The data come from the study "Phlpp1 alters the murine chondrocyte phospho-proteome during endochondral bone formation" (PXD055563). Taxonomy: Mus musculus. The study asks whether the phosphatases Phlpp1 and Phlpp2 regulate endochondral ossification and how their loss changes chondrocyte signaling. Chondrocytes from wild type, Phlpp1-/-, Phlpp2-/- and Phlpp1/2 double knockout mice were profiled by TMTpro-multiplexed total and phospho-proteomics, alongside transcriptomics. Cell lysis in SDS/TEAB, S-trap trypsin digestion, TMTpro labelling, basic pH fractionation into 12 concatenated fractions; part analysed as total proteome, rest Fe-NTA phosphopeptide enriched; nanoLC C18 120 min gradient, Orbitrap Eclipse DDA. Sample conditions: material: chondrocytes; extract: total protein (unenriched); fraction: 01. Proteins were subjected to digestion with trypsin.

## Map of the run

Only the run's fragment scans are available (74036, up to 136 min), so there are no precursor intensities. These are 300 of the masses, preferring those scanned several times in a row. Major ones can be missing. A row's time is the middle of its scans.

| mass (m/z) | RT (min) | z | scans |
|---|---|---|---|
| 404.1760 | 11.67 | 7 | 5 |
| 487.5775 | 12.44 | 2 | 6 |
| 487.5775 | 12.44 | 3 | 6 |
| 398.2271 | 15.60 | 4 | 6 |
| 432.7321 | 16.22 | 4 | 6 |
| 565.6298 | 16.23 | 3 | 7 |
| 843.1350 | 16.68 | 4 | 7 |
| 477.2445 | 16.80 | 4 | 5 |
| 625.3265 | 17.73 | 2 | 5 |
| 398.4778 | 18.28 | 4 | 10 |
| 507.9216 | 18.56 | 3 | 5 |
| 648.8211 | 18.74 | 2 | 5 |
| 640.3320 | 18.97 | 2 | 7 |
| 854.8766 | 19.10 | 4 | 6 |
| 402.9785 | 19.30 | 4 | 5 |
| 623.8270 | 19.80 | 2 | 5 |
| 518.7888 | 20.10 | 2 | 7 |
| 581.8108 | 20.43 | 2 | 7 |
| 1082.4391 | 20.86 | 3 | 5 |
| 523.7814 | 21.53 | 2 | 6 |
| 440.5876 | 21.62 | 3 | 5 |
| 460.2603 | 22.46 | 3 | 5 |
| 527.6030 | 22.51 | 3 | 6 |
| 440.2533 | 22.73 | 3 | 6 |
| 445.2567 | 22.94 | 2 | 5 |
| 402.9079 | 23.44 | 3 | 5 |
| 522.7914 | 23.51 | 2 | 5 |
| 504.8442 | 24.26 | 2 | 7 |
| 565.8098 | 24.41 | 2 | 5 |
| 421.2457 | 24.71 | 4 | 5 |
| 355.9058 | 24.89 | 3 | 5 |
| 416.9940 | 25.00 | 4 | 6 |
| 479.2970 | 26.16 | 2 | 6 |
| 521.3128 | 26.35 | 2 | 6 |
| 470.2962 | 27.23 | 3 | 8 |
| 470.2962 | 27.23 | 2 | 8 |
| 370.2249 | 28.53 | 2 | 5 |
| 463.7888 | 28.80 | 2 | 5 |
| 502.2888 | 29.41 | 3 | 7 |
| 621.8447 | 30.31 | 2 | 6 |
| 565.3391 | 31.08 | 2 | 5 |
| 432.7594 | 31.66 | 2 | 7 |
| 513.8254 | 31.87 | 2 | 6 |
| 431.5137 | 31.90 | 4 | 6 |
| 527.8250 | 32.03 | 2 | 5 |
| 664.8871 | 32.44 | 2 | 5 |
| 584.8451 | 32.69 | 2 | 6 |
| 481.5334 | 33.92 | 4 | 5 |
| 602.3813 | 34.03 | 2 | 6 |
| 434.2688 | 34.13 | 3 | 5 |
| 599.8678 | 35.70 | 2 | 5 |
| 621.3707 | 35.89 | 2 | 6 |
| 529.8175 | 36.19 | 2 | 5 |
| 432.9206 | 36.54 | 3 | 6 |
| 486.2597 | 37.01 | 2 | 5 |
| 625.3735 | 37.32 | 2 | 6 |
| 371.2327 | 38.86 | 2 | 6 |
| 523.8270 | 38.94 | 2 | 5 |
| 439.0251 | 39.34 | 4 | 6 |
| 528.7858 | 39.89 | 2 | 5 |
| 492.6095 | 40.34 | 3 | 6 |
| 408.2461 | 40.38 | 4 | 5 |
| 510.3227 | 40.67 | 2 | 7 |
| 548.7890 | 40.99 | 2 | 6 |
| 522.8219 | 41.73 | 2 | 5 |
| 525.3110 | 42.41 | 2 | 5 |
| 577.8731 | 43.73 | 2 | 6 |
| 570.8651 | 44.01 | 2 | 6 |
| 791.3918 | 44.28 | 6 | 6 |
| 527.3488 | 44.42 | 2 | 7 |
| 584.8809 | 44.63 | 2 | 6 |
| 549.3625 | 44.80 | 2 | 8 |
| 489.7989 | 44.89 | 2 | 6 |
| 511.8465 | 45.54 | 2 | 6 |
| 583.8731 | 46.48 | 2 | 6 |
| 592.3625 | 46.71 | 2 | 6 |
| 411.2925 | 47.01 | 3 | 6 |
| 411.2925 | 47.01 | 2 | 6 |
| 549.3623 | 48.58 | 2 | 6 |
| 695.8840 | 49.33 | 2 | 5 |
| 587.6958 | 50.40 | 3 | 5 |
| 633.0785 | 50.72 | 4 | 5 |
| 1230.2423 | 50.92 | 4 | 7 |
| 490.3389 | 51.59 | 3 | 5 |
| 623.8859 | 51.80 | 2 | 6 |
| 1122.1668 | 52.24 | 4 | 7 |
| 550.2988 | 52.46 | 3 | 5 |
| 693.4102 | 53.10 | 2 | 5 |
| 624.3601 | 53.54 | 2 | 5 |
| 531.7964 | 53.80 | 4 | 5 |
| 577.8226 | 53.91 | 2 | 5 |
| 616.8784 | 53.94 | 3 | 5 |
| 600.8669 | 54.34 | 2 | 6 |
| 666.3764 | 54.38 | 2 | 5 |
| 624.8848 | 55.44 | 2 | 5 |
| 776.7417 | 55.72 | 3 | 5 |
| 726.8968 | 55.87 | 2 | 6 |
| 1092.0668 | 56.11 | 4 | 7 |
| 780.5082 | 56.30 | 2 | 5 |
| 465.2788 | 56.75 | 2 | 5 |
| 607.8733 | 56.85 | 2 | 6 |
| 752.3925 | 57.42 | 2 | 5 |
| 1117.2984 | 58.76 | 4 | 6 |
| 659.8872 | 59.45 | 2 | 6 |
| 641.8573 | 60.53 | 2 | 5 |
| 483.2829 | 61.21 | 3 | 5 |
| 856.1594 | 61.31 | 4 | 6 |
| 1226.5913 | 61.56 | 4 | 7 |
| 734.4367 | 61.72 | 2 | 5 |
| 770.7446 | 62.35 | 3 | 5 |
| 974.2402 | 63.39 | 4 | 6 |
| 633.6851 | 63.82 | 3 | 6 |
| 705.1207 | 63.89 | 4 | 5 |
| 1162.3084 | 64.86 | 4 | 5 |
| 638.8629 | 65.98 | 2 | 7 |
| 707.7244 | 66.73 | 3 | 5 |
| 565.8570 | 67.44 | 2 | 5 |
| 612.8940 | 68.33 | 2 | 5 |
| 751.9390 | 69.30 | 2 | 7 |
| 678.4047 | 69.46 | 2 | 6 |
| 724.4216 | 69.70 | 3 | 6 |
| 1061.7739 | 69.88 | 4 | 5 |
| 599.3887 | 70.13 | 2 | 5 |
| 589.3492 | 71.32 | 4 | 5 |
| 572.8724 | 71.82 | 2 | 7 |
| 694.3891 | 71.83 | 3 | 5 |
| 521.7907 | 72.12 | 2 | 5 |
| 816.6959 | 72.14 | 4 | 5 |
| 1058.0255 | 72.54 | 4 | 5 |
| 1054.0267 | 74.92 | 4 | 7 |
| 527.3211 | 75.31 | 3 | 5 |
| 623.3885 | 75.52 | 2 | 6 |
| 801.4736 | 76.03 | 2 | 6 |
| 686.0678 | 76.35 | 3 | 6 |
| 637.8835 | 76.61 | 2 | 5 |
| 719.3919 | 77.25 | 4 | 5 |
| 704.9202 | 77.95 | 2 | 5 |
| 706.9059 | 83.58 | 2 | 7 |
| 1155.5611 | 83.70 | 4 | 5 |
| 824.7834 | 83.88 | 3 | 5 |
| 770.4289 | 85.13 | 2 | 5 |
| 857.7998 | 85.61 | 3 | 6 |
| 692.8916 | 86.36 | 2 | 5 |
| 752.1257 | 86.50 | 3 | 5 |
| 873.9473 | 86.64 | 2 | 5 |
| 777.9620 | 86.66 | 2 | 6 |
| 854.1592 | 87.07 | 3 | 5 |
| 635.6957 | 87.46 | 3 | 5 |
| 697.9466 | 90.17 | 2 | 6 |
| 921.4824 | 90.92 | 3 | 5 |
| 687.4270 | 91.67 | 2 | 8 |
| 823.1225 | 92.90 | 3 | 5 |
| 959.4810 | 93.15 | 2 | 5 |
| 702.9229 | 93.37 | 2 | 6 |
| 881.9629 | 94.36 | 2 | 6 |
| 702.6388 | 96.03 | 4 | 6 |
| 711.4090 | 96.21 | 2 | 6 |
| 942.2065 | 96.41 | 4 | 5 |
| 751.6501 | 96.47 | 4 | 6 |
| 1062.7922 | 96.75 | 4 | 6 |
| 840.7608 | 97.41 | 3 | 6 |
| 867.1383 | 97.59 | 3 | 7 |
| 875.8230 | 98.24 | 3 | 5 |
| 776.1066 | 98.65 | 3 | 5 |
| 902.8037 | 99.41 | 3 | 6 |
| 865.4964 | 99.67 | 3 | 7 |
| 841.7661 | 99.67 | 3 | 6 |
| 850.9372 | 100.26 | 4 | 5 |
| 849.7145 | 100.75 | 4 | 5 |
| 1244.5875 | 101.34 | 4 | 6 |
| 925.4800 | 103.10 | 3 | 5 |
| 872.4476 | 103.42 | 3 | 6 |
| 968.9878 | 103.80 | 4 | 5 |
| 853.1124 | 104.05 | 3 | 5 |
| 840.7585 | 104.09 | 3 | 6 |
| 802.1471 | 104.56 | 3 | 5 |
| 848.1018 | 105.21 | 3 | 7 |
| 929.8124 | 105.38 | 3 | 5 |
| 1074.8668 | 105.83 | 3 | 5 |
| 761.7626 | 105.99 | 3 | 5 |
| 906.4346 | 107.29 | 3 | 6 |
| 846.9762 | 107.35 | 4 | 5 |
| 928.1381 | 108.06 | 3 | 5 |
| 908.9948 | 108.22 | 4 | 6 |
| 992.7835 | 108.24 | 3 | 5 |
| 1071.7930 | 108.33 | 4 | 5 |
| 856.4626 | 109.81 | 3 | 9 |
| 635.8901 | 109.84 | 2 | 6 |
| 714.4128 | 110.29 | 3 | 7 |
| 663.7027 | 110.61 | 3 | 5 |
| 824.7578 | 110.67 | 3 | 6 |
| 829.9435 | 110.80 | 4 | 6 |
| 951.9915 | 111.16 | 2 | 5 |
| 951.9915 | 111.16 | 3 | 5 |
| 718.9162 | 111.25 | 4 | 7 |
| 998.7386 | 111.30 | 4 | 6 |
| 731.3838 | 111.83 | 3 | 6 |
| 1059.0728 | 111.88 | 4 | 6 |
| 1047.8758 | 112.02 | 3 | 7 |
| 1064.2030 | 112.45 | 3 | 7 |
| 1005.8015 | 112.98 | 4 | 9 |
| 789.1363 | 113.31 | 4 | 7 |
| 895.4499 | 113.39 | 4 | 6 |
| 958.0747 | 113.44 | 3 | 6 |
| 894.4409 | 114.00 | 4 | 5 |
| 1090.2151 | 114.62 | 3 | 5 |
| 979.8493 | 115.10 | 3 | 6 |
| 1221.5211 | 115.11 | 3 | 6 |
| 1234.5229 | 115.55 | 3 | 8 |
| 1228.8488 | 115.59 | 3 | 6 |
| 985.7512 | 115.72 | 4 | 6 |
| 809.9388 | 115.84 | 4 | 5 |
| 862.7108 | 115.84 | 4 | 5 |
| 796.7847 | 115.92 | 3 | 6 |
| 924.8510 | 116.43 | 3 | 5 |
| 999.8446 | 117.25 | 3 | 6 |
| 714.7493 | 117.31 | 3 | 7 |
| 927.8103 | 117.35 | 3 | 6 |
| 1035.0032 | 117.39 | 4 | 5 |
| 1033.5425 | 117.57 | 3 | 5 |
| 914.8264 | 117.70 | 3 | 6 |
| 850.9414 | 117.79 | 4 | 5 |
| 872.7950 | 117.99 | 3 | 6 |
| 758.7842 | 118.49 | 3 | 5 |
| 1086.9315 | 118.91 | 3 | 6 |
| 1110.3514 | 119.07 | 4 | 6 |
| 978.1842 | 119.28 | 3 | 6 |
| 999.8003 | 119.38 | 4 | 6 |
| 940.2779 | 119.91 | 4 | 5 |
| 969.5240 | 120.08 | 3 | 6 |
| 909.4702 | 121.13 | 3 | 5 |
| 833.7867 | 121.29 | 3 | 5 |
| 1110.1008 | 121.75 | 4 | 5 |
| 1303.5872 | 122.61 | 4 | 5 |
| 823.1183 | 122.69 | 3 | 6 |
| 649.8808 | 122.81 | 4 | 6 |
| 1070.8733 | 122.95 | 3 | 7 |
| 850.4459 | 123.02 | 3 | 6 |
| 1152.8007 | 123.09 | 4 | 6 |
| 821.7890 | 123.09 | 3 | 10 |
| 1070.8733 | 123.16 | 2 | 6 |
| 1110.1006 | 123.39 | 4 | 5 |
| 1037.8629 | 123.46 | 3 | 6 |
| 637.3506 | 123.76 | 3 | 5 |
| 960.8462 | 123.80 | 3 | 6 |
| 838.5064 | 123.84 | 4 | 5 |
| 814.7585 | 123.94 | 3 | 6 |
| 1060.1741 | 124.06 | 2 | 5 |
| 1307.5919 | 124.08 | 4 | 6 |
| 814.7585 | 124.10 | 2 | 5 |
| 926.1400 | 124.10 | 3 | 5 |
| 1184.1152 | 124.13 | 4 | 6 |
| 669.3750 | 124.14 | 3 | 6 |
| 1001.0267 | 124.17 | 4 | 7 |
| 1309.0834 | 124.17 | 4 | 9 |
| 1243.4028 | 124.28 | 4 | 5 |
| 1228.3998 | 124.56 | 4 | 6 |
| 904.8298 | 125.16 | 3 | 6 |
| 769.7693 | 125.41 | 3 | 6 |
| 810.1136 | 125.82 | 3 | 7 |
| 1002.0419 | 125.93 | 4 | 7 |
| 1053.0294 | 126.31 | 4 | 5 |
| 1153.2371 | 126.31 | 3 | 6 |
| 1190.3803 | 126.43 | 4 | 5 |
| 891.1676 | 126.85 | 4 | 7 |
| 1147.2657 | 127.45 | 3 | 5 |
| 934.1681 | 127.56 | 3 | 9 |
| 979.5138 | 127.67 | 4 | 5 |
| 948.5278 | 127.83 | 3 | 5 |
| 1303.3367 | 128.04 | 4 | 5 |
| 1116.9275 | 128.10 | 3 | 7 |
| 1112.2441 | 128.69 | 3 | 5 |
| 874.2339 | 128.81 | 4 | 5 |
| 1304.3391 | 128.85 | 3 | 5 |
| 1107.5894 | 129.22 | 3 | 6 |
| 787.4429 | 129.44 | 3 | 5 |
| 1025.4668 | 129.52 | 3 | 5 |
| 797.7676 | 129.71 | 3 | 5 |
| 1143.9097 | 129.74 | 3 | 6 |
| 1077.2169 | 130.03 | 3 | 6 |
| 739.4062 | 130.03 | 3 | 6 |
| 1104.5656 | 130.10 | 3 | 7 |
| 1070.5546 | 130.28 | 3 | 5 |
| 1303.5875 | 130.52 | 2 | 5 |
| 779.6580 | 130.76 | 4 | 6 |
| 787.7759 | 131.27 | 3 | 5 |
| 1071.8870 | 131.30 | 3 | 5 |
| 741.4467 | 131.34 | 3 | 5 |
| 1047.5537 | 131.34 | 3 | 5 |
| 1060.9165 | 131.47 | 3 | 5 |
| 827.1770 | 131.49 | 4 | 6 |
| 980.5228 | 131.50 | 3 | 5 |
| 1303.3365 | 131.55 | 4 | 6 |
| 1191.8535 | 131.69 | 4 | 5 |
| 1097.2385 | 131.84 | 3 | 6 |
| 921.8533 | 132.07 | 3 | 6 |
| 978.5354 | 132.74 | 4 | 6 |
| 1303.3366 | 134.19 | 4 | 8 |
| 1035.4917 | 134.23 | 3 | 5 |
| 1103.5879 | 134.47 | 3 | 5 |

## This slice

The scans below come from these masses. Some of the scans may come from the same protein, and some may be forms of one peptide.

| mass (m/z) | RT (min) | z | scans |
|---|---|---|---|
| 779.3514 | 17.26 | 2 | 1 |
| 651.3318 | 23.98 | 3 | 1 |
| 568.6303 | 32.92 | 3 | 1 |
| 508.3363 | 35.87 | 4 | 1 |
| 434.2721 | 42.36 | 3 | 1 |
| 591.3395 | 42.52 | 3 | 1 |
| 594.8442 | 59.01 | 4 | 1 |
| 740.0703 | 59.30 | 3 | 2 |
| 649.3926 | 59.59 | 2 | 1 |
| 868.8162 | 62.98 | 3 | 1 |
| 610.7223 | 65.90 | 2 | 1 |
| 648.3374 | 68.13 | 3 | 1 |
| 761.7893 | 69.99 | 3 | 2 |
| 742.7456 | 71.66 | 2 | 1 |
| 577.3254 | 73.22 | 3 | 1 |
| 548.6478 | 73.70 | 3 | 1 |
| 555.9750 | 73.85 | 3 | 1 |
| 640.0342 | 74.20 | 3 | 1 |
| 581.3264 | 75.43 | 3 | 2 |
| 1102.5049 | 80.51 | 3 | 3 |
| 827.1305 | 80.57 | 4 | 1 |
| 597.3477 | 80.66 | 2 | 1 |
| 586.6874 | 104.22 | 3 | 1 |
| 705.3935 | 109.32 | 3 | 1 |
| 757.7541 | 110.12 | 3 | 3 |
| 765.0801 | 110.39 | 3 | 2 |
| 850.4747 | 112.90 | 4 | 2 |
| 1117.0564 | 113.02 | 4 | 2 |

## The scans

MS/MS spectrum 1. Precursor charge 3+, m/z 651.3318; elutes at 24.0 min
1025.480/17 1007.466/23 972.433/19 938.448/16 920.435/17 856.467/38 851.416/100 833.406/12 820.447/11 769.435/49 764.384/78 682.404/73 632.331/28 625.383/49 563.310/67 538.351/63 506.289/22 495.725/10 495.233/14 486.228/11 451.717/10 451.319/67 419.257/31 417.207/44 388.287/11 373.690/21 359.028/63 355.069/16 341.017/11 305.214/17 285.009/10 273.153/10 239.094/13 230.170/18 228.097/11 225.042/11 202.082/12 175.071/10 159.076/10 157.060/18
Candidate: (+304.21)-NSGSNSSSASSGSSK(+304.21)
Confidence: 0.99
Runners-up: none found
Explained peaks: {"b6": 851.416, "b5": 764.384, "y4": 682.404, "b3": 563.310, "y1": 451.319, "y2": 538.351, "y3": 625.383, "y5": 769.435, "y6": 856.467, "b1": 419.257, "b4-H2O": 632.331, "b8-H2O": 1007.466, "b2": 506.289, "internal SS-H2O": 157.060, "b7-H2O": 920.435, "intact tag": 305.214, "b8": 1025.480, "b7": 938.448, "internal SN": 202.082, "b6-H2O": 833.406, "internal SS": 175.071, "internal SA": 159.076}

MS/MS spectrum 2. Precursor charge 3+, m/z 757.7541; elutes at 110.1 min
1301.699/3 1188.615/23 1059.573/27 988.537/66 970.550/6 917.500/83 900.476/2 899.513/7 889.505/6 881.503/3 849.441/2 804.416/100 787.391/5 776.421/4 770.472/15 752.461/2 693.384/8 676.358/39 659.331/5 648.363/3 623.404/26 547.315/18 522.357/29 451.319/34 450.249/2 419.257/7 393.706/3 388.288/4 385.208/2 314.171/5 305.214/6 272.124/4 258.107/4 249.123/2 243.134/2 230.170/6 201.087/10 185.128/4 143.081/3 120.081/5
Candidate: (+304.21)-NQEQLAAELAEFTAK(+304.21)
Confidence: 0.99
Runners-up: none found
Explained peaks: {"b4": 804.416, "b5": 917.500, "b6": 988.537, "b3": 676.358, "y1": 451.319, "y2": 522.357, "b7": 1059.573, "y3": 623.404, "b8": 1188.615, "b2": 547.315, "y4": 770.472, "internal AE": 201.087, "b1": 419.257, "y5": 899.513, "y6": 970.550, "intact tag": 305.214, "a5": 889.505, "b4-NH3": 787.391, "b3-NH3": 659.331, "immonium F": 120.081, "internal AEL": 314.171, "internal AAE": 272.124, "a4": 776.421, "internal LA": 185.128, "internal QE": 258.107, "y5-H2O": 881.503, "a3": 648.363, "b9": 1301.699, "internal AA": 143.081, "internal FT": 249.123, "y4-H2O": 752.461, "internal LAAE": 385.208, "b5-NH3": 900.476, "internal EL": 243.134}

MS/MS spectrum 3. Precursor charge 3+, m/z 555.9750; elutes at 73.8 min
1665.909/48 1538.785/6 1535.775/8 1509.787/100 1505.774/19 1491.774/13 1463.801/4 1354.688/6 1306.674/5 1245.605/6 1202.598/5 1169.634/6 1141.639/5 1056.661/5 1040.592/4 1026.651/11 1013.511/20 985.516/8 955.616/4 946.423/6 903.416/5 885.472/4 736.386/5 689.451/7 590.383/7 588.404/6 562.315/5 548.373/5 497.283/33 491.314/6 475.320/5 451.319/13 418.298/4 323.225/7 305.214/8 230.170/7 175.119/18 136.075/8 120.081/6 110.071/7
Candidate: (+304.21)-VSVISVEEPPQR, carrying a sodium ion in place of a proton (+21.982 Da) at an undetermined site
Confidence: 0.40
Runners-up: none found
Explained peaks: {"precursor": 1665.909, "y4": 497.283, "y1": 175.119, "intact tag": 305.214, "b3": 590.383, "y11-NH3": 1245.605, "b2": 491.314, "y8-NH3": 946.423, "b8": 1169.634, "a8": 1141.639, "b7": 1040.592}

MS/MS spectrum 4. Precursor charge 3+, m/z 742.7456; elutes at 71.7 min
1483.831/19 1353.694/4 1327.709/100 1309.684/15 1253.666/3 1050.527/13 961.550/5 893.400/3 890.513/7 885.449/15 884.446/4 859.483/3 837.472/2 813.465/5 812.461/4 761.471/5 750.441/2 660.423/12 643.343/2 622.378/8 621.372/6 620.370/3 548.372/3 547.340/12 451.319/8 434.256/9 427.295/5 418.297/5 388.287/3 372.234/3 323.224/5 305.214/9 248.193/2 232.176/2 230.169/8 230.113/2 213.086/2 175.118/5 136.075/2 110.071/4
Candidate: (+304.21)-ELITEAQTQASGAGNK(+304.21)
Confidence: 0.99
Runners-up: none found
Explained peaks: {"b2": 547.340, "b3": 660.423, "intact tag": 305.214, "b1": 434.256, "y3": 622.378, "y1": 451.319, "b5": 890.513, "b4": 761.471, "b6": 961.550, "y5": 750.441, "y6": 837.472}

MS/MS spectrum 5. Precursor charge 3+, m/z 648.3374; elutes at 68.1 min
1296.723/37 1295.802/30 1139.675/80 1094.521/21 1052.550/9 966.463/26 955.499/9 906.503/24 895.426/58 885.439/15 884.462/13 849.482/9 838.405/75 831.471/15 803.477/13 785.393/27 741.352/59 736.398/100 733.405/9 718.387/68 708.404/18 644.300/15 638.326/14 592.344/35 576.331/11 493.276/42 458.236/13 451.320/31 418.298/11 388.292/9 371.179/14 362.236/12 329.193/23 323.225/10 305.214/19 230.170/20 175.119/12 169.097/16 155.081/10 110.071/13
Candidate: (+304.21)-GMVGSIGAAGPPGEEGPR
Confidence: 0.99
Runners-up: none found
Explained peaks: {"b5": 736.398, "y8": 838.405, "b5-H2O": 718.387, "y7": 741.352, "y9": 895.426, "b2": 493.276, "b3": 592.344, "y10": 966.463, "b7": 906.503, "y3": 329.193, "y12": 1094.521, "intact tag": 305.214, "a5": 708.404, "b6-H2O": 831.471, "y6": 644.300, "y7++": 371.179, "y4": 458.236, "b1": 362.236, "y1": 175.119, "internal GP": 155.081, "b6": 849.482}

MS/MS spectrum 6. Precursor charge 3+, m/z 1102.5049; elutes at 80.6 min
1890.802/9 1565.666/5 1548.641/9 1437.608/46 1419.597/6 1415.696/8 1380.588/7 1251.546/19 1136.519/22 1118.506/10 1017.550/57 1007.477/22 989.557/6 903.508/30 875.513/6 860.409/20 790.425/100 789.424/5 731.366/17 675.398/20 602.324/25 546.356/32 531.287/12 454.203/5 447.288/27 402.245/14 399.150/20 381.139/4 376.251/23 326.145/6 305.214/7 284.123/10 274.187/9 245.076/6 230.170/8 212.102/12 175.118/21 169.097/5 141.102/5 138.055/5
Candidate: (+304.21)-AAVEDINPADDPNNQGEDEFEEAEQVR
Confidence: 0.99
Runners-up: none found
Explained peaks: {"b5": 790.425, "b7": 1017.550, "y12": 1437.608, "b3": 546.356, "b6": 903.508, "b2": 447.288, "y5": 602.324, "b1": 376.251, "y9": 1136.519, "y8": 1007.477, "y1": 175.118, "b4": 675.398, "internal PADD": 399.150, "y7": 860.409, "y10": 1251.546, "y6": 731.366, "y3": 402.245, "internal NP": 212.102, "y4": 531.287, "internal PAD": 284.123, "y9-H2O": 1118.506, "y13-NH3": 1548.641, "y16": 1890.802, "y2": 274.187, "b11": 1415.696, "y11": 1380.588, "intact tag": 305.214, "internal PNN": 326.145, "y12-H2O": 1419.597, "a7": 989.557, "internal ED": 245.076, "a6": 875.513, "internal PNNQ": 454.203, "y13": 1565.666, "internal PA": 169.097, "internal PA-CO": 141.102}

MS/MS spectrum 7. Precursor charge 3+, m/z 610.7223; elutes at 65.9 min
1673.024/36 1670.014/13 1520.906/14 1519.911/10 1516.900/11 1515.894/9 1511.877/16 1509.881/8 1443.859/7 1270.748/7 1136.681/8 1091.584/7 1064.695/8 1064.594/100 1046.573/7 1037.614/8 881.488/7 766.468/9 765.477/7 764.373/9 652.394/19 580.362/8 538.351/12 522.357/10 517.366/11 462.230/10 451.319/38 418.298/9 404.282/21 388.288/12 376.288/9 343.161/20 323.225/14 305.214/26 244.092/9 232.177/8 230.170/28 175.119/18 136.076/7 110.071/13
Candidate: (+304.21)-VLK(+304.21)DEVSK(+304.21)
Confidence: 0.99
Runners-up: none found
Explained peaks: {"y1": 451.319, "intact tag": 305.214, "b1": 404.282, "y2": 538.351, "b2": 517.366, "a1": 376.288, "y4": 766.468, "b4": 1064.695, "y5": 881.488}

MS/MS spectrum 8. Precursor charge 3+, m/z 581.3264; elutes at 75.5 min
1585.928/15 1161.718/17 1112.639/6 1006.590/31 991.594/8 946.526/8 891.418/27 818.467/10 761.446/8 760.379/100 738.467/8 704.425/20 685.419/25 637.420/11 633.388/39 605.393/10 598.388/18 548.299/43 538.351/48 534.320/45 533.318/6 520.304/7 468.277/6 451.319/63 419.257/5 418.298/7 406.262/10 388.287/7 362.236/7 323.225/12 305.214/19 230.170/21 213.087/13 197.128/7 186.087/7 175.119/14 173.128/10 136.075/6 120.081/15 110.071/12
Candidate: (+304.21)-GGEPDMLTVSK(+304.21)
Confidence: 0.99
Runners-up: none found
Explained peaks: {"b5": 760.379, "y1": 451.319, "y2": 538.351, "b3": 548.299, "b6": 891.418, "intact tag": 305.214, "internal PD": 213.087, "y3": 637.420, "y4": 738.467, "a3": 520.304, "b1": 362.236, "b2": 419.257}
Likely co-fragmented peptide: (+304.21)-TQVAGGQLSFK(+304.21) [z=3] - b2 534.320, y2 598.388, b3 633.388, y3 685.419, b4 704.425, b5 761.446, b6 818.467, b7 946.526

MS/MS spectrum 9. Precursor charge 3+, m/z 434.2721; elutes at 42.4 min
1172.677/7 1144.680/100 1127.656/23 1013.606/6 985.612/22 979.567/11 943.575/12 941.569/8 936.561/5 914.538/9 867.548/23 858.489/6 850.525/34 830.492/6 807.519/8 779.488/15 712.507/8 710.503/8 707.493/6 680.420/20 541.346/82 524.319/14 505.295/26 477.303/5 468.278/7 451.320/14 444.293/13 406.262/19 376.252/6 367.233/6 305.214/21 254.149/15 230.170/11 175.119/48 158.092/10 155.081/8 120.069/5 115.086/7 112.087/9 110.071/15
Candidate: (+304.21)-EAVRPGVLR
Confidence: 0.99
Runners-up: none found
Explained peaks: {"y5": 541.346, "y1": 175.119, "y8-NH3": 850.525, "b2": 505.295, "y8": 867.548, "a7": 985.612, "intact tag": 305.214, "y6-NH3": 680.420, "a1": 406.262, "internal PGV": 254.149, "y7-NH3": 779.488, "y5-NH3": 524.319, "y4": 444.293, "y1-NH3": 158.092, "b6": 914.538, "immonium R-NH3": 112.087, "internal PG": 155.081, "internal PGVL": 367.233, "b7": 1013.606, "a2": 477.303}

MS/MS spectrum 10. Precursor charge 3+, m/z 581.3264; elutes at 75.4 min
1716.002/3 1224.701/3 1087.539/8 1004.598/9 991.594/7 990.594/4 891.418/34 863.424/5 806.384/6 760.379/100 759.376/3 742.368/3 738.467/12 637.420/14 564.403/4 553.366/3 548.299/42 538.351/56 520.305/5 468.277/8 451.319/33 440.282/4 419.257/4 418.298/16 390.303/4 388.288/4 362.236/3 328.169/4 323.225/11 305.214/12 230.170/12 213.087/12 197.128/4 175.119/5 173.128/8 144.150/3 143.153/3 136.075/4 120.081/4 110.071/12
Same precursor as scan 8 and at about the same time. Recurring here: scan 8's b2, b3, b5, b6, y1, y2, y3 and y4.
Candidate: (+304.21)-GGEPDMLTVSK(+304.21)
Confidence: 0.99
Runners-up: none found
Explained peaks: {"b5": 760.379, "y2": 538.351, "b3": 548.299, "b6": 891.418, "y1": 451.319, "y3": 637.420, "intact tag": 305.214, "internal PD": 213.087, "y4": 738.467, "b8-H2O": 1087.539, "a3": 520.305, "a6": 863.424, "b2": 419.257, "b1": 362.236, "b5-H2O": 742.368}

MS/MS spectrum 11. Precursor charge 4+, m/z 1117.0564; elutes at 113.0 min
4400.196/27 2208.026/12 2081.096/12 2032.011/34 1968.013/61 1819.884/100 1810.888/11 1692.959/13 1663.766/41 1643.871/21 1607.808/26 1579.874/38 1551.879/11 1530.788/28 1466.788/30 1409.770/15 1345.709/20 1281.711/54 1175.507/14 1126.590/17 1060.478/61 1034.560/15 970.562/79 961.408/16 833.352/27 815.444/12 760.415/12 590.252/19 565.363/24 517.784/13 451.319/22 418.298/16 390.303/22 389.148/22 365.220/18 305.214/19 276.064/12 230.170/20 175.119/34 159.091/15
Candidate: (+304.21)-IM(+15.99)RPTDVPDQGLLC(+57.02)DLLWSDPDK(+304.21)DVQGWGENDR
Confidence: 0.90
Runners-up: none found
Explained peaks: {"y13": 1819.884, "b6-CH4SO": 970.562, "b15-CH4SO": 1968.013, "y9": 1060.478, "b9-CH4SO": 1281.711, "b12-CH4SO": 1579.874, "y1": 175.119, "b15": 2032.011, "b11-CH4SO": 1466.788, "b11": 1530.788, "y7": 833.352, "y11": 1607.808, "a1": 390.303, "internal LC(+57.02)D": 389.148, "b12": 1643.871, "b9": 1345.709, "intact tag": 305.214, "y5": 590.252, "y8": 961.408, "b1": 418.298, "b10-CH4SO": 1409.770, "b6": 1034.560, "immonium W": 159.091, "y10": 1175.507, "b13-CH4SO": 1692.959, "b6++": 517.784, "internal C(+57.02)D": 276.064, "b16-CH4SO": 2081.096, "y16": 2208.026, "internal DPDK(+304.21)": 760.415}

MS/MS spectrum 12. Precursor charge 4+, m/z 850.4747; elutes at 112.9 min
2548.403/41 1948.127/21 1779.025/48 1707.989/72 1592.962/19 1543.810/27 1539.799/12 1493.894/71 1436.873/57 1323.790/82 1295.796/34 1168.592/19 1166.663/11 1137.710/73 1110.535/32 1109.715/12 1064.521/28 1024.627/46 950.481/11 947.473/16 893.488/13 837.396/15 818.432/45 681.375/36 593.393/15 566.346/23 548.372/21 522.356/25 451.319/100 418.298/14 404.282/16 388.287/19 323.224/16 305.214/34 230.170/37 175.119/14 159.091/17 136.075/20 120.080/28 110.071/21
Candidate: (+304.21)-K(+304.21)GTELWLGVDALGLNIYEHDDK(+304.21)
Confidence: 0.99
Runners-up: none found
Explained peaks: {"y1": 451.319, "b6": 1323.790, "b5": 1137.710, "b10": 1707.989, "b8": 1493.894, "b7": 1436.873, "b11": 1779.025, "b4": 1024.627, "y4": 818.432, "y3": 681.375, "intact tag": 305.214, "a6": 1295.796, "y6": 1110.535, "y2": 566.346, "immonium H": 110.071, "immonium Y": 136.075, "b9": 1592.962, "immonium W": 159.091, "y5": 947.473, "a5": 1109.715}

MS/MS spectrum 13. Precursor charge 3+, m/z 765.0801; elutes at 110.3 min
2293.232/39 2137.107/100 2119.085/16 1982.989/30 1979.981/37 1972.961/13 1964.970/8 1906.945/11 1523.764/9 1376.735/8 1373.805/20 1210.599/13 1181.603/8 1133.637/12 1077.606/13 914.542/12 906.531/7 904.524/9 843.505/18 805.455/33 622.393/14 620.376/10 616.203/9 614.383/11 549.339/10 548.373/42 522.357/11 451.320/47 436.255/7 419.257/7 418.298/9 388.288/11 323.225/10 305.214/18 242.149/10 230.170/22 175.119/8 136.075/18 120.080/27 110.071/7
Candidate: (+304.21)-NQEQLAAELAEFTAK(+304.21) + a sodium ion in place of a proton (+21.982 Da) (site open)
Confidence: 0.40
Runners-up: none found
Explained peaks: {"y1": 451.320, "precursor": 2293.232, "immonium F": 120.080, "intact tag": 305.214, "b8": 1210.599, "y2": 522.357, "b11": 1523.764, "y10": 1376.735, "b1": 419.257}

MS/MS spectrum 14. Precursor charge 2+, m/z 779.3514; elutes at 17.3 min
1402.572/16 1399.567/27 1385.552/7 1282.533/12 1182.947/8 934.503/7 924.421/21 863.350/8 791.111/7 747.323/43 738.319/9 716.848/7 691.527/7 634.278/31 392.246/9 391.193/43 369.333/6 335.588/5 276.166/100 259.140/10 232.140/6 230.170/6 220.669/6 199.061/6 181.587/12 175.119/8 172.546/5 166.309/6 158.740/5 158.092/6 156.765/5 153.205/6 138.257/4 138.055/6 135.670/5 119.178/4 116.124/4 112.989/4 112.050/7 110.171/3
Candidate: (+304.21)-SSSEGGDAGN(+0.98)DTR
Confidence: 0.99
Runners-up: none found
Explained peaks: {"y2": 276.166, "y3": 391.193, "y6": 634.278, "b7": 924.421, "b11": 1282.533, "y2-NH3": 259.140, "b1": 392.246, "y9": 863.350, "y1": 175.119, "y1-NH3": 158.092}

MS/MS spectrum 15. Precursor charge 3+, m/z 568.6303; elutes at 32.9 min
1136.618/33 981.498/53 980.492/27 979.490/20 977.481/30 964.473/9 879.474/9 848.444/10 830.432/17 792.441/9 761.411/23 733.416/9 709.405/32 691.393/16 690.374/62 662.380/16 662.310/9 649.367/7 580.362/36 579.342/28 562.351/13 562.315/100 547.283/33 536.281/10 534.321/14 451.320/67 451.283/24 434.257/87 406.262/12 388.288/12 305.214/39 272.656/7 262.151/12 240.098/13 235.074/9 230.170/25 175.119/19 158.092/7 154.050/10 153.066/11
Candidate: (+304.21)-EQQASM(+15.99)EEK(+304.21)
Confidence: 0.99
Runners-up: none found
Explained peaks: {"b2": 562.315, "b1": 434.257, "y1": 451.320, "b3": 690.374, "intact tag": 305.214, "y2": 580.362, "y3": 709.405, "b4": 761.411, "b5-H2O": 830.432, "y3-H2O": 691.393, "a3": 662.380, "a2": 534.321, "y2-H2O": 562.351, "a1": 406.262, "b5": 848.444, "y4-CH4SO": 792.441, "y5-CH4SO": 879.474, "internal SM(+15.99)": 235.074, "a4": 733.416}

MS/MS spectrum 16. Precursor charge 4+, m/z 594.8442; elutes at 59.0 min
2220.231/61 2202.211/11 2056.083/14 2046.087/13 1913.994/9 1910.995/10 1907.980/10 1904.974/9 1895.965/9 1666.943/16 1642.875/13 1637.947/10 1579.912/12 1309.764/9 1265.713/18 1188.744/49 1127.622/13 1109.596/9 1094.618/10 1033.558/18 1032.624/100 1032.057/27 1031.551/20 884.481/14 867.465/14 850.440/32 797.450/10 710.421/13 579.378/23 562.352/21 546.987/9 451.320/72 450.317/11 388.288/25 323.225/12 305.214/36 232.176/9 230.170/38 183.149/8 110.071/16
Candidate: (+304.21)-RMEEK(+304.21)PLSSMQK(+304.21)
Confidence: 0.99
Runners-up: none found
Explained peaks: {"y1": 451.320, "intact tag": 305.214, "b4": 850.440, "y2": 579.378, "y2-NH3": 562.352, "b5-NH3": 1265.713, "b9": 1666.943, "y5": 884.481, "y3": 710.421, "b8": 1579.912, "y7": 1094.618, "y4": 797.450, "y9-H2O": 1637.947}

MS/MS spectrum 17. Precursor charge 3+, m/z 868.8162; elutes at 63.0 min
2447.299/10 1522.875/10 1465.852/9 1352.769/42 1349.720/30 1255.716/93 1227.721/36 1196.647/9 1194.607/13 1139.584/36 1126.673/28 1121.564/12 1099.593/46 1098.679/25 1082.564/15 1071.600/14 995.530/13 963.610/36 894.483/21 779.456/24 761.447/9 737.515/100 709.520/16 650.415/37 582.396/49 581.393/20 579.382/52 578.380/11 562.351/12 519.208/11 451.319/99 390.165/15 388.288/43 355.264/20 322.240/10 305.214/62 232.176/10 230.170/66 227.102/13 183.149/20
Candidate: (+304.21)-K(+304.21)PEYEPIGSTDEAQK(+304.21)
Confidence: 0.99
Runners-up: none found
Explained peaks: {"b1": 737.515, "y1": 451.319, "b5": 1255.716, "intact tag": 305.214, "y2": 579.382, "b6": 1352.769, "y3": 650.415, "b3": 963.610, "y8": 1139.584, "a5": 1227.721, "y10": 1349.720, "b4": 1126.673, "a4": 1098.679, "y4": 779.456, "y5": 894.483, "a1": 709.520, "y7": 1082.564, "internal PEY": 390.165, "y6": 995.530, "internal PE": 227.102, "y2-NH3": 562.351, "y8-H2O": 1121.564, "internal PEYE": 519.208, "b8": 1522.875, "y4-H2O": 761.447, "b7": 1465.852}

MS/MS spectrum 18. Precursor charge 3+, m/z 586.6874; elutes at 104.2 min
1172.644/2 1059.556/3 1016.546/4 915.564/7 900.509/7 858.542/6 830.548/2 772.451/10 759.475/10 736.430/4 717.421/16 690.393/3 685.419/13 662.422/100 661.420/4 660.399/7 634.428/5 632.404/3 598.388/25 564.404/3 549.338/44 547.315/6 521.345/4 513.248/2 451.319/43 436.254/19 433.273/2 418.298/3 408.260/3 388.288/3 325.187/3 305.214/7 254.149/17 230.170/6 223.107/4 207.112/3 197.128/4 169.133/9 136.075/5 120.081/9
Candidate: (+304.21)-MILPVGASSFK(+304.21)
Confidence: 0.99
Runners-up: none found
Explained peaks: {"b3": 662.422, "b2": 549.338, "y1": 451.319, "y2": 598.388, "b1": 436.254, "internal PVG": 254.149, "y3": 685.419, "y4": 772.451, "b4": 759.475, "internal PV-CO": 169.133, "immonium F": 120.081, "b6": 915.564, "intact tag": 305.214, "y6": 900.509, "b5": 858.542, "a3": 634.428, "internal PV": 197.128, "a2": 521.345, "internal PVGA": 325.187, "a1": 408.260, "a5": 830.548}

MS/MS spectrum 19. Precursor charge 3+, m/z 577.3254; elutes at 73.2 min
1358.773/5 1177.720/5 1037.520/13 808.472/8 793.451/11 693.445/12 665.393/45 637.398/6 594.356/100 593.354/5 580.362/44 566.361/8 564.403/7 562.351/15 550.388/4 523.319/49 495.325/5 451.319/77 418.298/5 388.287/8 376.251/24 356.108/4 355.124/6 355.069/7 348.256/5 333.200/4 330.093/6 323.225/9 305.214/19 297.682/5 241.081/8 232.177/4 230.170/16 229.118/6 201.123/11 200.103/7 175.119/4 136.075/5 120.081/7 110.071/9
Candidate: (+304.21)-AFAAQEDLEK(+304.21)
Confidence: 0.99
Runners-up: none found
Explained peaks: {"b3": 594.356, "y1": 451.319, "b2": 523.319, "b4": 665.393, "y2": 580.362, "b1": 376.251, "intact tag": 305.214, "y2-H2O": 562.351, "b7": 1037.520, "y3": 693.445, "b5": 793.451, "internal DL-CO": 201.123, "a3": 566.361, "y4": 808.472, "internal AQ": 200.103, "immonium F": 120.081, "internal DL": 229.118, "a4": 637.398, "a2": 495.325, "a1": 348.256}

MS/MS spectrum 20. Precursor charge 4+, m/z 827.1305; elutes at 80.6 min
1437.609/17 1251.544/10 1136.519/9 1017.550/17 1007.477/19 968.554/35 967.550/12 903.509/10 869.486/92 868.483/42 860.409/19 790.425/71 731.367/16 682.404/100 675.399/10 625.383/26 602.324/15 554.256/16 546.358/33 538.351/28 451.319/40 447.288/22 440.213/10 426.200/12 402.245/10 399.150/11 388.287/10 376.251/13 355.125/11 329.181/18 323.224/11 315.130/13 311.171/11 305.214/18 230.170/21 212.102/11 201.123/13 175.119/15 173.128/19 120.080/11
Same neutral mass as scan 6, in a different charge state and at about the same time. The peaks in common include scan 6's y3, y5, y6, y7, y8, y9, y10 and y12.
Candidate: (+304.21)-AAVEDINPADDPNNQGEDEFEEAEQVR
Confidence: 0.99
Runners-up: none found
Explained peaks: {"b5": 790.425, "b3": 546.358, "b2": 447.288, "y7": 860.409, "y8": 1007.477, "intact tag": 305.214, "y12": 1437.609, "b7": 1017.550, "y6": 731.367, "y5": 602.324, "y1": 175.119, "b1": 376.251, "internal QGE": 315.130, "internal PADD": 399.150, "immonium F": 120.080, "b6": 903.509, "b4": 675.399, "y3": 402.245, "y10": 1251.544, "internal DINP": 440.213, "y9": 1136.519}

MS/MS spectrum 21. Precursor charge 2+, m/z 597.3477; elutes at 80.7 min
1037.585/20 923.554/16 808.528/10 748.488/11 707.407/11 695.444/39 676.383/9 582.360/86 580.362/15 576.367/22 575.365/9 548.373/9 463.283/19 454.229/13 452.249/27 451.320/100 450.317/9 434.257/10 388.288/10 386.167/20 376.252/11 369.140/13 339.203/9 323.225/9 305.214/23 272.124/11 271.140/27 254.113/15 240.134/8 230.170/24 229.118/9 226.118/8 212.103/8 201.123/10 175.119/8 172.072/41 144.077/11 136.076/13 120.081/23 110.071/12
Candidate: NGVDLLMK(+304.21)
Confidence: 0.99
Runners-up: none found
Explained peaks: {"y1": 451.320, "y2": 582.360, "b2": 172.072, "y3": 695.444, "b3": 271.140, "intact tag": 305.214, "b4": 386.167, "y5": 923.554, "b3-NH3": 254.113, "b4-NH3": 369.140, "internal GVD": 272.124, "a2": 144.077, "y4": 808.528, "internal DL-CO": 201.123, "internal DL": 229.118}

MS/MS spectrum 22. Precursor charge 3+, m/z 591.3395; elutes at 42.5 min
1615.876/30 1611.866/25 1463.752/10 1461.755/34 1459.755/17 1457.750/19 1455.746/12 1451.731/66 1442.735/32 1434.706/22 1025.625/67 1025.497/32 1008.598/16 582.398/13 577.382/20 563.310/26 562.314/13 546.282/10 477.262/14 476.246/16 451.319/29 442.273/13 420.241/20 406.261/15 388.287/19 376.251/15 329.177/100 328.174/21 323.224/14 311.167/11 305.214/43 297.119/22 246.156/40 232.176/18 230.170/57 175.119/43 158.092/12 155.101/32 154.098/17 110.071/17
Candidate: (+304.21)-TLSEK(+304.21)ETEAR
Confidence: 0.90
Runners-up: none found
Explained peaks: {"intact tag": 305.214, "y1": 175.119, "y2": 246.156, "y4": 476.246, "b1": 406.261, "y1-NH3": 158.092}

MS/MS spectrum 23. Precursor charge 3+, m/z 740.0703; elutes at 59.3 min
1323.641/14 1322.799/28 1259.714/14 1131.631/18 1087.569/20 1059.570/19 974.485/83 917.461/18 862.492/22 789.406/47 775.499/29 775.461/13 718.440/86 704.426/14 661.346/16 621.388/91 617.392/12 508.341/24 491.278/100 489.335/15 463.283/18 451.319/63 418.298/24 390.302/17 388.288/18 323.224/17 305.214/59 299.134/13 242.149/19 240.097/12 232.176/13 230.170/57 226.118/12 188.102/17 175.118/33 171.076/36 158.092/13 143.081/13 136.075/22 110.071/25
Candidate: (+304.21)-GEP(+15.99)GQQGLP(+15.99)GVSGPP(+15.99)GK(+304.21)
Confidence: 0.75
Runners-up: none found
Explained peaks: {"b2": 491.278, "y3": 621.388, "y4": 718.440, "b7": 974.485, "y1": 451.319, "intact tag": 305.214, "b5": 789.406, "internal P(+15.99)G": 171.076, "y2": 508.341, "y6": 862.492, "b8": 1087.569, "a8": 1059.570, "a2": 463.283, "y9": 1131.631, "b6": 917.461, "b4": 661.346, "internal P(+15.99)GQ": 299.134, "y5": 775.461, "internal P(+15.99)G-CO": 143.081}

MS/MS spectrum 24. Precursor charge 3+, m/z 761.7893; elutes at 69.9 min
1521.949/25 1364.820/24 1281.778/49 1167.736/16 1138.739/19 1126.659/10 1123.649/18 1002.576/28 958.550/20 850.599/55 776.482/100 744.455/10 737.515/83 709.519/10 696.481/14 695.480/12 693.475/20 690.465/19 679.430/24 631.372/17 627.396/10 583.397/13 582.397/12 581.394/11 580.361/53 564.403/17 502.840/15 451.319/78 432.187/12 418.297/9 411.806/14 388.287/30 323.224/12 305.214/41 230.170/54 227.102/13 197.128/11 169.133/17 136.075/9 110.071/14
Candidate: (+304.21)-K(+304.21)IPGYNPEPVEK(+304.21)
Confidence: 0.99
Runners-up: none found
Explained peaks: {"y4": 776.482, "b1": 737.515, "y1": 451.319, "b2": 850.599, "y2": 580.361, "b6": 1281.778, "intact tag": 305.214, "y6": 1002.576, "y3": 679.430, "internal PV-CO": 169.133, "b5": 1167.736, "b4++": 502.840, "internal PE": 227.102, "internal PGYN": 432.187, "internal PV": 197.128, "a1": 709.519, "immonium Y": 136.075}

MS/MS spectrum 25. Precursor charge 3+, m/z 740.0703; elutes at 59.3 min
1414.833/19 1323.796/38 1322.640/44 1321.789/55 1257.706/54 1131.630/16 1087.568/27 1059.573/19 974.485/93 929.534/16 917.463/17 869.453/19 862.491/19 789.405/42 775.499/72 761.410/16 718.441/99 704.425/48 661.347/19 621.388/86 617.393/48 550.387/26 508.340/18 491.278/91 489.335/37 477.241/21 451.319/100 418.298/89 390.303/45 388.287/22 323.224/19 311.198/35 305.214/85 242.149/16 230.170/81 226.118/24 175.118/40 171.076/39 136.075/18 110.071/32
Candidate: (+304.21)-GEP(+15.99)GQQGLP(+15.99)GVSGPP(+15.99)GK(+304.21)
Confidence: 0.75
Runners-up: none found
Explained peaks: {"y1": 451.319, "y4": 718.441, "b7": 974.485, "b2": 491.278, "y3": 621.388, "intact tag": 305.214, "b5": 789.405, "y3++": 311.198, "b8": 1087.568, "b4": 661.347, "a8": 1059.573, "y6": 862.491, "y2": 508.340, "b6": 917.463, "y9": 1131.630, "a5": 761.410}

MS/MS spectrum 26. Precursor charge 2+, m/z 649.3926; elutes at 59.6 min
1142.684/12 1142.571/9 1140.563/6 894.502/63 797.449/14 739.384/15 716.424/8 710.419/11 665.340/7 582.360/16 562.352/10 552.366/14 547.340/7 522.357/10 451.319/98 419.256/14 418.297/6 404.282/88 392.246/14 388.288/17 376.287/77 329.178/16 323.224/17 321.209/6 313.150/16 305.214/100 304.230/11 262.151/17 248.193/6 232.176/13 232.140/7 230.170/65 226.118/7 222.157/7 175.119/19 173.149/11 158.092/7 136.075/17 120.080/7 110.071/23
Candidate: (+304.21)-VPSGAMK(+304.21)
Confidence: 0.99
Runners-up: none found
Explained peaks: {"intact tag": 305.214, "y1": 451.319, "b1": 404.282, "a1": 376.287, "y6": 894.502, "y2": 582.360, "internal PSGA": 313.150, "y5": 797.449, "y4": 710.419, "b5": 716.424}

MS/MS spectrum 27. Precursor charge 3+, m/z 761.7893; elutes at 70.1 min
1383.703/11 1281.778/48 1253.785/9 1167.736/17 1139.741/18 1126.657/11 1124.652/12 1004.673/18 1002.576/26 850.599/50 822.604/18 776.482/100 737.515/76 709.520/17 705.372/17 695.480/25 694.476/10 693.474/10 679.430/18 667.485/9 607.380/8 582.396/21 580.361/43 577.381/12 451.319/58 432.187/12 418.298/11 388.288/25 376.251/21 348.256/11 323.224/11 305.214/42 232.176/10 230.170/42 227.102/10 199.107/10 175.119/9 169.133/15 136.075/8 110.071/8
The same precursor as scan 24 and at about the same time. The peaks in common include that scan's b2, b5, b6, y1, y2, y3, y4 and y6.
Candidate: (+304.21)-K(+304.21)IPGYNPEPVEK(+304.21)
Confidence: 0.99
Runners-up: none found
Explained peaks: {"y4": 776.482, "b1": 737.515, "y1": 451.319, "b2": 850.599, "b6": 1281.778, "y2": 580.361, "intact tag": 305.214, "y6": 1002.576, "y3": 679.430, "a5": 1139.741, "a2": 822.604, "b4": 1004.673, "b5": 1167.736, "a1": 709.520, "internal PGYN": 432.187, "internal PE-CO": 199.107, "internal PE": 227.102, "a6": 1253.785, "immonium Y": 136.075}

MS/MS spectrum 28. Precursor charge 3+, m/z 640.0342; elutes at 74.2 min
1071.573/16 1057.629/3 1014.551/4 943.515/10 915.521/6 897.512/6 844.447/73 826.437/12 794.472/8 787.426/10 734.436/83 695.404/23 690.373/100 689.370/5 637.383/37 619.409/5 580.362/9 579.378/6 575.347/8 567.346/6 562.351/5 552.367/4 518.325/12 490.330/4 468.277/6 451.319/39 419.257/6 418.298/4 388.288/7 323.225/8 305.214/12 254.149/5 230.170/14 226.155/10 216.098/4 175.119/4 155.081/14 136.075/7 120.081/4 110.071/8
Candidate: (+304.21)-GGVGDPGVAGLPGEK(+304.21)
Confidence: 0.99
Runners-up: none found
Explained peaks: {"b5": 690.373, "y4": 734.436, "b7": 844.447, "y1": 451.319, "y3": 637.383, "b10": 1071.573, "internal PG": 155.081, "intact tag": 305.214, "b3": 518.325, "b7-H2O": 826.437, "b6": 787.426, "b8": 943.515, "y2": 580.362, "b4": 575.347, "a8": 915.521, "b2": 419.257, "y2-H2O": 562.351, "internal PGV": 254.149, "a3": 490.330, "b9": 1014.551, "y8-NH3": 1057.629}

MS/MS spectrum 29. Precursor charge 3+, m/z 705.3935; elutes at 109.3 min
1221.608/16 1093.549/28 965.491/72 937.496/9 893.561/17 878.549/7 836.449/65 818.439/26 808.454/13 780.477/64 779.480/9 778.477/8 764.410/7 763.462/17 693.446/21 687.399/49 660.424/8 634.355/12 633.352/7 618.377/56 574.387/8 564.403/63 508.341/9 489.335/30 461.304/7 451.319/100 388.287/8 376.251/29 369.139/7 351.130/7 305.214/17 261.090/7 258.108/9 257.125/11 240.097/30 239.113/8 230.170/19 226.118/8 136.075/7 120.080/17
Candidate: (+304.21)-AIESMEQQLSELK(+304.21)
Confidence: 0.99
Runners-up: none found
Explained peaks: {"y1": 451.319, "b6": 965.491, "b5": 836.449, "y4": 780.477, "y2": 564.403, "b3": 618.377, "b4-H2O": 687.399, "internal EQ-H2O": 240.097, "b2": 489.335, "b1": 376.251, "b7": 1093.549, "b5-H2O": 818.439, "y3": 693.446, "y5": 893.561, "intact tag": 305.214, "b8": 1221.608, "a5": 808.454, "internal QQ": 257.125, "internal EQ": 258.108, "a6": 937.496, "internal ME": 261.090}

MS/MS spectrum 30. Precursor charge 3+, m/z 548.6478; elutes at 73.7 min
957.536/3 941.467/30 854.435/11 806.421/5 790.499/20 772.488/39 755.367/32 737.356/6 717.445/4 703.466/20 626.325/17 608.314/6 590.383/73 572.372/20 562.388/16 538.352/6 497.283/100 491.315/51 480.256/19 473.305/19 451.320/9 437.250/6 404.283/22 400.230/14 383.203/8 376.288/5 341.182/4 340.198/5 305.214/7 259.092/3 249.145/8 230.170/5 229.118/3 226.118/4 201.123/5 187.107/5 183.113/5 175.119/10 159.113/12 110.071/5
Candidate: (+304.21)-VSVISVEEPPQR
Confidence: 0.99
Runners-up: none found
Explained peaks: {"y4": 497.283, "b3": 590.383, "b2": 491.315, "b5-H2O": 772.488, "y6": 755.367, "y8": 941.467, "b1": 404.283, "b5": 790.499, "b3-H2O": 572.372, "b4": 703.466, "y4-NH3": 480.256, "b2-H2O": 473.305, "y5": 626.325, "a3": 562.388, "y3": 400.230, "internal SV-CO": 159.113, "y7": 854.435, "y1": 175.119, "y3-NH3": 383.203, "y4++": 249.145, "intact tag": 305.214, "y6-H2O": 737.356, "y5-H2O": 608.314, "internal SV": 187.107, "a1": 376.288, "internal IS-H2O": 183.113, "internal IS": 201.123, "internal PQ": 226.118, "internal VE": 229.118, "internal EE": 259.092}

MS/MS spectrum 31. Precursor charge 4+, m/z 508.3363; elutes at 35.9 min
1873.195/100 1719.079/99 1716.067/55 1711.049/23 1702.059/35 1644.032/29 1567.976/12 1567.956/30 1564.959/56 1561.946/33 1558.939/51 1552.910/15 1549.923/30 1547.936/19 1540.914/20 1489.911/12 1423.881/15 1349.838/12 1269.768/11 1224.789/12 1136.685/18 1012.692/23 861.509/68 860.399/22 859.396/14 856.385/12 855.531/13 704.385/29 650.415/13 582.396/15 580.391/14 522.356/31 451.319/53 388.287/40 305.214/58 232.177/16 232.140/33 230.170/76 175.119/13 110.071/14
Candidate: (+304.21)-K(+304.21)K(+304.21)PNQAK(+304.21)
Confidence: 0.90
Runners-up: none found
Explained peaks: {"y5": 861.509, "intact tag": 305.214, "y1": 451.319, "y2": 522.356, "y3": 650.415}

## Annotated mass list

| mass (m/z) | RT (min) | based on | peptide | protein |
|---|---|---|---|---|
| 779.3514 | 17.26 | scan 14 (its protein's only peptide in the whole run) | (+304.21)-SSSEGGDAGN(+0.98)DTR | Hdgfl3 (rests on one peptide) |
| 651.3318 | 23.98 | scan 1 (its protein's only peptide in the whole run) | (+304.21)-NSGSNSSSASSGSSK(+304.21) | Rnf10 (rests on one peptide) |
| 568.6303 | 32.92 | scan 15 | (+304.21)-EQQASM(+15.99)EEK(+304.21) | Tpr |
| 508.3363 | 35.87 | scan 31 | (+304.21)-K(+304.21)K(+304.21)PNQAK(+304.21) | Arfgap3 |
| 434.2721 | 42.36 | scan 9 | (+304.21)-EAVRPGVLR | Ado |
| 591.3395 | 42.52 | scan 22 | (+304.21)-TLSEK(+304.21)ETEAR | Tpr |
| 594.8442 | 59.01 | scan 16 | (+304.21)-RMEEK(+304.21)PLSSMQK(+304.21) | Golim4 |
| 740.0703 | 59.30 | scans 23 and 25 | (+304.21)-GEP(+15.99)GQQGLP(+15.99)GVSGPP(+15.99)GK(+304.21) (uncertain) | Col9a2, if the peptide is right |
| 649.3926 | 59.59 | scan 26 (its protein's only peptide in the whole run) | (+304.21)-VPSGAMK(+304.21) | Maz (rests on one peptide) |
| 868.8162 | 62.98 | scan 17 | (+304.21)-K(+304.21)PEYEPIGSTDEAQK(+304.21) | Arfgap3 |
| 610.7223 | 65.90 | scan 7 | (+304.21)-VLK(+304.21)DEVSK(+304.21) | Tpr |
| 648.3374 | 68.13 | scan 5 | (+304.21)-GMVGSIGAAGPPGEEGPR | Col9a2 |
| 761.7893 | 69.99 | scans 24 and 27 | (+304.21)-K(+304.21)IPGYNPEPVEK(+304.21) | Nom1 |
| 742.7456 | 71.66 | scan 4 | (+304.21)-ELITEAQTQASGAGNK(+304.21) | Nom1 |
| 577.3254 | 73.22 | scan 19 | (+304.21)-AFAAQEDLEK(+304.21) | Rdx |
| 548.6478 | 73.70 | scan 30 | (+304.21)-VSVISVEEPPQR | Etfb |
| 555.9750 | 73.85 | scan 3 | (+304.21)-VSVISVEEPPQR and a sodium ion in place of a proton (+21.982 Da), position not fixed by the fragments (only a guess) | Etfb, if the peptide is right |
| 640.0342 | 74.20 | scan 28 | (+304.21)-GGVGDPGVAGLPGEK(+304.21) | Col9a2 |
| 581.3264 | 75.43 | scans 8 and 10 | (+304.21)-GGEPDMLTVSK(+304.21) | Gnl2 |
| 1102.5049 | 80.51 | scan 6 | (+304.21)-AAVEDINPADDPNNQGEDEFEEAEQVR | Golim4 |
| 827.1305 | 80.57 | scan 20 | (+304.21)-AAVEDINPADDPNNQGEDEFEEAEQVR | Golim4 |
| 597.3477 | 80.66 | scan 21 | NGVDLLMK(+304.21) | Arpc5 |
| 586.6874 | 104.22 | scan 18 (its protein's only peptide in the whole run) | (+304.21)-MILPVGASSFK(+304.21) | Eno3 (rests on one peptide) |
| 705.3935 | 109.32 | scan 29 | (+304.21)-AIESMEQQLSELK(+304.21) | Tpr |
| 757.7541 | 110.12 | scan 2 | (+304.21)-NQEQLAAELAEFTAK(+304.21) | Rdx |
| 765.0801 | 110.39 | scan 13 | (+304.21)-NQEQLAAELAEFTAK(+304.21) and a sodium ion in place of a proton (+21.982 Da), position not fixed by the fragments (only a guess) | Rdx, if the peptide is right |
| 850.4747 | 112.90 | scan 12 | (+304.21)-K(+304.21)GTELWLGVDALGLNIYEHDDK(+304.21) | Rdx |
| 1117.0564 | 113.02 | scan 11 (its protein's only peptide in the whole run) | (+304.21)-IM(+15.99)RPTDVPDQGLLC(+57.02)DLLWSDPDK(+304.21)DVQGWGENDR | Ppp1ca (rests on one peptide) |

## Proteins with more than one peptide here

- Scans 2, 12 and 19: 3 peptides of Radixin (Rdx, P26043). These scans cover residues 212-233, 413-427 and 449-458 of its 583 residues. Scan 13 may belong here too.
- Scans 4, 24 and 27: 2 peptides of Nucleolar MIF4G domain-containing protein 1 (Nom1, Q3UFM5). These scans cover residues 517-532 and 556-567 of its 854 residues.
- Scans 5 and 28: 2 peptides of Collagen alpha-2(IX) chain (Col9a2, Q07643). These scans cover residues 252-269 and 438-452 of its 688 residues. Scans 23 and 25 may belong here too.
- Scans 6, 16 and 20: 2 peptides of Golgi integral membrane protein 4 (Golim4, Q8BXA1). These scans cover residues 265-276 and 506-532 of its 655 residues.
- Scans 7, 15, 22 and 29: 4 peptides of Nucleoprotein TPR (Tpr, F6ZDS4). These scans cover residues 340-348, 1099-1111, 1211-1218 and 1577-1586 of its 2431 residues.
- Scans 17 and 31: 2 peptides of ADP-ribosylation factor GTPase-activating protein 3 (Arfgap3, Q9D8S3). These scans cover residues 216-222 and 412-426 of its 523 residues.